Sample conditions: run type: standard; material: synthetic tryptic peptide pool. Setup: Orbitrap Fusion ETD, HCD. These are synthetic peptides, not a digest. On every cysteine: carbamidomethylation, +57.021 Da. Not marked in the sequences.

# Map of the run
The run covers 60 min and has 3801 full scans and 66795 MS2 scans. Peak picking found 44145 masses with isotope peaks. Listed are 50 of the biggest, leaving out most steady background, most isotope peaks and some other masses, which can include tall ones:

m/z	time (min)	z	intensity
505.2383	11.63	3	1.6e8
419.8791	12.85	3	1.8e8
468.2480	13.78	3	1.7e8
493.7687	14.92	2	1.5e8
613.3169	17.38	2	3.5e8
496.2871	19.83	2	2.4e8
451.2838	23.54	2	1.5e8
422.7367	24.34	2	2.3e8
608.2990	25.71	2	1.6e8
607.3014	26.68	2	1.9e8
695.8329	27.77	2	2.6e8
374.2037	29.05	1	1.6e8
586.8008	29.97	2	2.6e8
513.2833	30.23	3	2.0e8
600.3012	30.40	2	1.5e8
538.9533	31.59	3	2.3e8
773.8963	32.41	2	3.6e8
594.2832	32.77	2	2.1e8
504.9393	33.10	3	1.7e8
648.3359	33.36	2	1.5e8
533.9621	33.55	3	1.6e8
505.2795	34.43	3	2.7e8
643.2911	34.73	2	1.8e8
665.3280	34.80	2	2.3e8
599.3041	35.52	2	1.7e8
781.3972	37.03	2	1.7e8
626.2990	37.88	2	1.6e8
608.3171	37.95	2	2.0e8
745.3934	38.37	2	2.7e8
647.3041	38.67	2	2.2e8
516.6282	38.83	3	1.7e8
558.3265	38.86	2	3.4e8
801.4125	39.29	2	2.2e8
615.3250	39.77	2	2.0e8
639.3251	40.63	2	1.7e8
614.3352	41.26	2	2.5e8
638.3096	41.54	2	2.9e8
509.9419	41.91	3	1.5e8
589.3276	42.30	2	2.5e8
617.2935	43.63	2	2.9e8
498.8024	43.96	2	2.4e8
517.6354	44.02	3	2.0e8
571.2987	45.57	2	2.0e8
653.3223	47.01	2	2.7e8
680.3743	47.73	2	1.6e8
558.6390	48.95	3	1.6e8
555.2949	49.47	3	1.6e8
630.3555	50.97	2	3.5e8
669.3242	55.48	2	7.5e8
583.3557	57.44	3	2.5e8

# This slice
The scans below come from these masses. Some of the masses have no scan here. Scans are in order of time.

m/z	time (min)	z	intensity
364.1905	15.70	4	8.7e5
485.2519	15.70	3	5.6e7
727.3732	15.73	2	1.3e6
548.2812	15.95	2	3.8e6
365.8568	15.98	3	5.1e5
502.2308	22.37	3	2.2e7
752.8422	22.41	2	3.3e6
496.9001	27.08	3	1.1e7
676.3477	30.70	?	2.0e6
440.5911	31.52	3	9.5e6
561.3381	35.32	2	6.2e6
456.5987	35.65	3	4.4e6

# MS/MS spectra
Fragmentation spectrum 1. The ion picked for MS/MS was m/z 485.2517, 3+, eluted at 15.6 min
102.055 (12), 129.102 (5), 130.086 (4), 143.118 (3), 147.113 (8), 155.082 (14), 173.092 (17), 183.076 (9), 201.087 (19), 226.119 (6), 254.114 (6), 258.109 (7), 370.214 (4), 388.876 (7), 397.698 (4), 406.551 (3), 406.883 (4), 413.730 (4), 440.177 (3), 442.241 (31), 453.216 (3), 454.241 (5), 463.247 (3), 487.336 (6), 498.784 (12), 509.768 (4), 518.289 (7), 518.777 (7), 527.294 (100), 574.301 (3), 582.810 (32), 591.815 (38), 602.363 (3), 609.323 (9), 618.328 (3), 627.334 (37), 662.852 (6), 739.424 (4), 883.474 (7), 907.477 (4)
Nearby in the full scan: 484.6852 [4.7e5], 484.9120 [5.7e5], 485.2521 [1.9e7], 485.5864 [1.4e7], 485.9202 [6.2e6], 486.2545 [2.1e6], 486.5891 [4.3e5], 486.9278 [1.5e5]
Peptide candidates:
- EAAEGLGSHDRAIK, probability 99%
What each peak is: a1 102.06; y1-H2O 129.10; y1-NH3 130.09; y1 147.11; a2 173.09; b2-H2O 183.08; b2 201.09; b3-H2O 254.11; int. AEG 258.11; y6 2+ 370.21; y7 2+ 413.73; b5-H2O 440.18; y8 2+ 442.24; y4 487.34; y9 2+ 498.78; y10-H2O 2+ 518.29; y10-NH3 2+ 518.78; y10 2+ 527.29; y11-H2O 2+ 582.81; y11 2+ 591.82; y5 602.36; y12-H2O 2+ 618.33; y12 2+ 627.33; y13 2+ 662.85; y6 739.42; y8 883.47

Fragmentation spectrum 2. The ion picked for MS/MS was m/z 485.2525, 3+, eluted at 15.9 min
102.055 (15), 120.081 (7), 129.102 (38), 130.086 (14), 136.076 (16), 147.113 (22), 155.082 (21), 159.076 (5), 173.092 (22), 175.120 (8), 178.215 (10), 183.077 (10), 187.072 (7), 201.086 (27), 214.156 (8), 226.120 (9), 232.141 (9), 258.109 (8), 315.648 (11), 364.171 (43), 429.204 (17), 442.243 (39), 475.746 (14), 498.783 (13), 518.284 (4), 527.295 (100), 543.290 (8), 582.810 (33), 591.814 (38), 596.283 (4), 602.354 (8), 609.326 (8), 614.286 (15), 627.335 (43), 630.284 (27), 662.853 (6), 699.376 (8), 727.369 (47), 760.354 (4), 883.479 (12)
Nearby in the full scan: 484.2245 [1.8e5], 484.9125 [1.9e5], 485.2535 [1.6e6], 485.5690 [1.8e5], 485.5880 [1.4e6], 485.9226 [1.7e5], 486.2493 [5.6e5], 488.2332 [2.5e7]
The same precursor as scan 1 and at about the same time. Recurring here: scan 1's y5, y8, y8 2+, y9 2+, y10 2+, y11 2+, y12 2+ and y13 2+.
Peptide candidates:
- EAAEGLGSHDRAIK, probability 99%
What each peak is: a1 102.06; y1-H2O 129.10; y1-NH3 130.09; y1 147.11; int. EG-CO 159.08; a2 173.09; b2-H2O 183.08; int. EG 187.07; b2 201.09; int. AEG 258.11; y8 2+ 442.24; y9 2+ 498.78; y10-H2O 2+ 518.28; y10 2+ 527.30; y11-H2O 2+ 582.81; y11 2+ 591.81; y5 602.35; y12 2+ 627.34; y13 2+ 662.85; precursor 2+ 727.37; y8 883.48

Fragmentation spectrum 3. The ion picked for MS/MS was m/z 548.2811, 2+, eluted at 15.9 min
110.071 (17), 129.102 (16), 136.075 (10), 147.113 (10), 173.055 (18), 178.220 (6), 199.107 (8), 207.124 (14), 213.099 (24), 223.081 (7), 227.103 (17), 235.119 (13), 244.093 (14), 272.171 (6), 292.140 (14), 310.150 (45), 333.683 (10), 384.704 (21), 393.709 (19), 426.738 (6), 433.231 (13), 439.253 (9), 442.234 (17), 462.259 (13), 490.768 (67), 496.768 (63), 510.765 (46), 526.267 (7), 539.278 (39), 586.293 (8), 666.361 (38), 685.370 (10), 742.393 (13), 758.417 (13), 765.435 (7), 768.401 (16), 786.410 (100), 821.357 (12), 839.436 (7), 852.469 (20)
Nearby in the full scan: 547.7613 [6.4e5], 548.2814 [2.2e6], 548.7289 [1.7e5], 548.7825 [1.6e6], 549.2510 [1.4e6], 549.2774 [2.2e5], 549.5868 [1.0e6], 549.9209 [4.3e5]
Peptide candidates:
- DGASVRVTPHG, probability 99%
What each peak is: Imm-H 110.07; b2 173.06; int. TP 199.11; int. PH-CO 207.12; y2 213.10; int. PH 235.12; b3 244.09; y3-H2O 292.14; y3 310.15; y6 2+ 333.68; b8-H2O 2+ 384.70; b8 2+ 393.71; y8 2+ 426.74; b9-H2O 2+ 433.23; b9 2+ 442.23; y9 2+ 462.26; y10 2+ 490.77; b10 2+ 510.77; precursor-H2O 2+ 539.28; b6 586.29; y6 666.36; b7 685.37; a8 758.42; y7 765.44; b8-H2O 768.40; b8 786.41; y8 852.47

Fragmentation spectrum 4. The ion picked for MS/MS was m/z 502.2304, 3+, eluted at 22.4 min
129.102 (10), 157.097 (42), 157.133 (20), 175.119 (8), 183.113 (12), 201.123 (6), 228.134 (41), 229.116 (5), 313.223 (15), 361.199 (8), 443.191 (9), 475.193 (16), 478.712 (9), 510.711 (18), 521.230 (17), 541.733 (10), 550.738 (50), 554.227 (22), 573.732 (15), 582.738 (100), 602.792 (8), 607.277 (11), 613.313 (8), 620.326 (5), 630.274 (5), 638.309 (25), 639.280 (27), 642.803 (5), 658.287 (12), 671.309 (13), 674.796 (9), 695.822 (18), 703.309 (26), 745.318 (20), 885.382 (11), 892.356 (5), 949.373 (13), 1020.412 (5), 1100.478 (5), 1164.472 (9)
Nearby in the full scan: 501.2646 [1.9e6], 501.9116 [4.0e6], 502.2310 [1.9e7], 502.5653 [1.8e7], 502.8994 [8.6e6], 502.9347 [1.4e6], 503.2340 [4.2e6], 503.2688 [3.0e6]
Peptide candidates:
- VGAIGSAGM[Oxidation]SHCWR, probability 99%
What each peak is: a2 129.10; b2 157.10; y1 175.12; b3 228.13; y2 361.20; y7-CH4SO 2+ 443.19; y7 2+ 475.19; y8-CH4SO 2+ 478.71; y8 2+ 510.71; y3 521.23; y10-CH4SO 2+ 550.74; y9 2+ 554.23; y10-H2O 2+ 573.73; y10 2+ 582.74; y11-CH4SO 2+ 607.28; y11-H2O 2+ 630.27; y11 2+ 639.28; y12-CH4SO 2+ 642.80; y4 658.29; y13-CH4SO 2+ 671.31; y12 2+ 674.80; y13 2+ 703.31; y5 745.32; y7-CH4SO 885.38; y6 892.36; y7 949.37; y8 1020.41; y10-CH4SO 1100.48; y10 1164.47

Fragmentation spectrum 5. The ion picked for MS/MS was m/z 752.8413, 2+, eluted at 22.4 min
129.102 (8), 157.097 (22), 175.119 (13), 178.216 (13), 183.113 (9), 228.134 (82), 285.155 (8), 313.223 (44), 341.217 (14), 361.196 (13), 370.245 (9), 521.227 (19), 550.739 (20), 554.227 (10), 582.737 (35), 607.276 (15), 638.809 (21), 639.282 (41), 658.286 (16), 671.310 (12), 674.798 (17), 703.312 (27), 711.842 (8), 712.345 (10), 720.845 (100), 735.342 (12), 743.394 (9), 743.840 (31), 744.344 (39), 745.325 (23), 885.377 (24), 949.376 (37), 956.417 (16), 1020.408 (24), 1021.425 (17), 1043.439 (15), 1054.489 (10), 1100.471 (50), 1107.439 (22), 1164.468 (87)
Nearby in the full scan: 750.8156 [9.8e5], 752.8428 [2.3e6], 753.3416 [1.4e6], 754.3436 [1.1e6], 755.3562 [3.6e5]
The same neutral mass as scan 4, in a different charge state and at about the same time. The peaks in common include that scan's y7, y8, y9 2+, y10, y10 2+, y11 2+, y12 2+ and y13 2+.
Peptide candidates:
- VGAIGSAGM[Oxidation]SHCWR, probability 99%
What each peak is: a2 129.10; b2 157.10; y1 175.12; b3 228.13; a4 313.22; b4 341.22; y2 361.20; y3 521.23; y10-CH4SO 2+ 550.74; y9 2+ 554.23; y10 2+ 582.74; y11-CH4SO 2+ 607.28; y11 2+ 639.28; y4 658.29; y13-CH4SO 2+ 671.31; y12 2+ 674.80; y13 2+ 703.31; precursor-CH4SO 2+ 720.85; precursor-H2O 2+ 743.84; precursor-H2O 2+ M+1 744.34; y5 745.33; y7-CH4SO 885.38; y7 949.38; y8-CH4SO 956.42; y8 1020.41; y8 M+1 1021.43; y9-CH4SO 1043.44; y10-CH4SO 1100.47; y9 1107.44; y10 1164.47

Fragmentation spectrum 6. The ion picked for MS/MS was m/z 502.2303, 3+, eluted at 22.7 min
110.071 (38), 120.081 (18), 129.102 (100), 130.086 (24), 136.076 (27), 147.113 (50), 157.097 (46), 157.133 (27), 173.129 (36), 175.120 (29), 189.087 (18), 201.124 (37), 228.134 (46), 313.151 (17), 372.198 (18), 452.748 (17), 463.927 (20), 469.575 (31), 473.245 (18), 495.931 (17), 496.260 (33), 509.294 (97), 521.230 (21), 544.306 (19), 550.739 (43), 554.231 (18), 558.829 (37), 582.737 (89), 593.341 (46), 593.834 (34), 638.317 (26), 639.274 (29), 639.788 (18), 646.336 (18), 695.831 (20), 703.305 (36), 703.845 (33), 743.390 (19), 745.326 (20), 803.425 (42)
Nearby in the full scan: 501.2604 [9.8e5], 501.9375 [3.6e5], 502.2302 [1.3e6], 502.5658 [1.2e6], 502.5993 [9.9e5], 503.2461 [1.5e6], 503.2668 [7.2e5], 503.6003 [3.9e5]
The same precursor as scan 4 and at about the same time. Recurring here: scan 4's b3, y1, y3, y5, y9 2+, y10 2+, y11 2+ and y13 2+.
Peptide candidates:
- VGAIGSAGM[Oxidation]SHCWR, probability 99%
What each peak is: Imm-H 110.07; a2 129.10; b2 157.10; y1 175.12; b3 228.13; y3 521.23; y10-CH4SO 2+ 550.74; y9 2+ 554.23; y10 2+ 582.74; y11 2+ 639.27; y13 2+ 703.31; y5 745.33

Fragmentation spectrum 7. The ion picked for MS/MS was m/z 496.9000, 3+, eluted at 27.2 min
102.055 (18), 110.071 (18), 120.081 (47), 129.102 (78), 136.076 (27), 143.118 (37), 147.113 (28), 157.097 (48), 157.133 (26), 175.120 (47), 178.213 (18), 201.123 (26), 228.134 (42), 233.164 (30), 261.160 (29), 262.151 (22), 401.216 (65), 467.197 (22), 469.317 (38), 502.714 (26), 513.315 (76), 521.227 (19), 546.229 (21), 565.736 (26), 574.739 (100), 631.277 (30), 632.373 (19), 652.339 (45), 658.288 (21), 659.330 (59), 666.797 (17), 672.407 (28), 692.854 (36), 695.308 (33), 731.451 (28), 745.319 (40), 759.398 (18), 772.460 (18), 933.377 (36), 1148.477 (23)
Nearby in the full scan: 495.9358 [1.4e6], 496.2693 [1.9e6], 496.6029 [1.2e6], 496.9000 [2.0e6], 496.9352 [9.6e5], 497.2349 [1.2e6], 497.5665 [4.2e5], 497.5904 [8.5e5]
Compared with scan 5, this peptide measures about 15.99 Da lighter. Recurring here: scan 5's b2, b3, y1, y3, y4 and y5. Shifted by that mass, divided by the ion's charge: scan 5's y7 to 933.38, y9 2+ to 546.23, y10 to 1148.48, y10 2+ to 574.74, y11 2+ to 631.28.
Peptide candidates:
- VGAIGSAGMSHCWR, probability 99%
What each peak is: Imm-H 110.07; a2 129.10; b2 157.10; y1 175.12; b3 228.13; y7 2+ 467.20; y8 2+ 502.71; y3 521.23; y9 2+ 546.23; y10-H2O 2+ 565.74; y10 2+ 574.74; y11 2+ 631.28; y4 658.29; y12 2+ 666.80; y13 2+ 695.31; y5 745.32; y7 933.38; y10 1148.48

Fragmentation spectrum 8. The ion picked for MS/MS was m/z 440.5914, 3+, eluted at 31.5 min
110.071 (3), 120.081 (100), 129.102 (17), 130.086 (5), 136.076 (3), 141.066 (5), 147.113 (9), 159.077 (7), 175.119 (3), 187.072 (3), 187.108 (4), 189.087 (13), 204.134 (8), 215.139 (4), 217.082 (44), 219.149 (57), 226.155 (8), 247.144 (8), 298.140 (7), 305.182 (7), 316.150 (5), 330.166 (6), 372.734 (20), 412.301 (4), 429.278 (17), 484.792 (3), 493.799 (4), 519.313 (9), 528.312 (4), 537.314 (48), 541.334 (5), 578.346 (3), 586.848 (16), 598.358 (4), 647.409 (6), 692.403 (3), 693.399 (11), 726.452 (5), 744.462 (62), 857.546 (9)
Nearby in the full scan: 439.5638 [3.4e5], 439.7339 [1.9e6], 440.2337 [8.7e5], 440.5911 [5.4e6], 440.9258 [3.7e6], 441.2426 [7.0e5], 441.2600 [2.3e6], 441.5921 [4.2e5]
Peptide candidates:
- FVSELPKTITGK, probability 99%
What each peak is: Imm-F 120.08; y1-H2O 129.10; y1-NH3 130.09; int. TG-H2O 141.07; y1 147.11; int. TG 159.08; y2-NH3 187.11; int. SE-CO 189.09; y2 204.13; int. TI 215.14; int. SE 217.08; a2 219.15; int. PK 226.16; b2 247.14; int. VSE-H2O 298.14; y3 305.18; int. VSE 316.15; int. SEL 330.17; y7 2+ 372.73; y8 2+ 429.28; y9-H2O 2+ 484.79; y9 2+ 493.80; y5 519.31; y10-H2O 2+ 528.31; y10 2+ 537.31; int. PKTIT 541.33; y11 2+ 586.85; int. PKTITG 598.36; y6 647.41; y7-H2O 726.45; y7 744.46; y8 857.55

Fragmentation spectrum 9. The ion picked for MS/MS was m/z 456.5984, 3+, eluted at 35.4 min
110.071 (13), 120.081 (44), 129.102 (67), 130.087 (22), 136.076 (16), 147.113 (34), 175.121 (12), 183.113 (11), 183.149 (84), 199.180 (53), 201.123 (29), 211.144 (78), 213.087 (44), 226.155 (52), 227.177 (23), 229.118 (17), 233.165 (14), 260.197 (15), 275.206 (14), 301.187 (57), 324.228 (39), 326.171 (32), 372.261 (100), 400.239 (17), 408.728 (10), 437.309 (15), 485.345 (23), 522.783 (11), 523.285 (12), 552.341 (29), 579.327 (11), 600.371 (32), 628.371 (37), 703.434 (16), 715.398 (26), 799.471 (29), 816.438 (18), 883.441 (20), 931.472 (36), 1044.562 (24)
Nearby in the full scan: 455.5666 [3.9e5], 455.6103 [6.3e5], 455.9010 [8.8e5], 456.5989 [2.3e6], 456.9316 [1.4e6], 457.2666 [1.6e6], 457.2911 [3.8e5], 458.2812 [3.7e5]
Peptide candidates:
- PLILDTDDLPKK, probability 99%
What each peak is: y1-H2O 129.10; y1-NH3 130.09; y1 147.11; a2 183.15; int. LI-CO 199.18; int. LD-CO 201.12; b2 211.14; int. PK 226.16; int. LI 227.18; int. LD 229.12; y2 275.21; b3 324.23; int. DLP 326.17; y3 372.26; y7 2+ 408.73; b4 437.31; y4 485.35; y9 2+ 522.78; y9 2+ M+1 523.29; b5 552.34; y10 2+ 579.33; y5 600.37; y6 715.40; b8 883.44; y8 931.47; y9 1044.56

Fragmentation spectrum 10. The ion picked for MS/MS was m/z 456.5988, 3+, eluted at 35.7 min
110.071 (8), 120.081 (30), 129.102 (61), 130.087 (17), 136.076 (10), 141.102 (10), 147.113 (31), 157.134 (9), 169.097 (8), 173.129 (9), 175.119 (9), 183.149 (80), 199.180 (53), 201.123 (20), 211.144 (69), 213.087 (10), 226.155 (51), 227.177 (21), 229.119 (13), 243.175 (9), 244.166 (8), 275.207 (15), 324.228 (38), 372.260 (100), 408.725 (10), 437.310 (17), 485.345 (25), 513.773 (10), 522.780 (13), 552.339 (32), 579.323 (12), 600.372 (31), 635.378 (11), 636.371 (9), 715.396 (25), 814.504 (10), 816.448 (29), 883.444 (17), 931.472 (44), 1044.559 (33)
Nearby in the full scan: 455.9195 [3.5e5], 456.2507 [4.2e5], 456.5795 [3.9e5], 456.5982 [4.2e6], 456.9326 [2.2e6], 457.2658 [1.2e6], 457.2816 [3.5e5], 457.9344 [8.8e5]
Same precursor as scan 9 and at about the same time. Recurring here: scan 9's y4, y5, y6, y7 2+, y8, y9, y9 2+ and y10 2+.
Peptide candidates:
- PLILDTDDLPKK, probability 99%
What each peak is: y1-H2O 129.10; y1-NH3 130.09; y1 147.11; a2 183.15; int. LI-CO 199.18; int. LD-CO 201.12; b2 211.14; int. PK 226.16; int. LI 227.18; int. LD 229.12; y4 2+ 243.18; y2 275.21; b3 324.23; y3 372.26; y7 2+ 408.73; b4 437.31; y4 485.35; y9-H2O 2+ 513.77; y9 2+ 522.78; b5 552.34; y10 2+ 579.32; y5 600.37; b6-H2O 635.38; b6-H2O M+1 636.37; y6 715.40; y7 816.45; b8 883.44; y8 931.47; y9 1044.56

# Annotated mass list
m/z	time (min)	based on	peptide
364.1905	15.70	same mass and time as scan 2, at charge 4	EAAEGLGSHDRAIK
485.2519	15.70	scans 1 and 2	EAAEGLGSHDRAIK
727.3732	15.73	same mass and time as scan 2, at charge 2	EAAEGLGSHDRAIK
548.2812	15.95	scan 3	DGASVRVTPHG
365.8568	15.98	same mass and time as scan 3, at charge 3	DGASVRVTPHG
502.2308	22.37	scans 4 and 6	VGAIGSAGM[Oxidation]SHCWR
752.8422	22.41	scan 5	VGAIGSAGM[Oxidation]SHCWR
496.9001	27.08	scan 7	VGAIGSAGMSHCWR
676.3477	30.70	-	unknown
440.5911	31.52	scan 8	FVSELPKTITGK
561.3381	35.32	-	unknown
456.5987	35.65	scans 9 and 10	PLILDTDDLPKK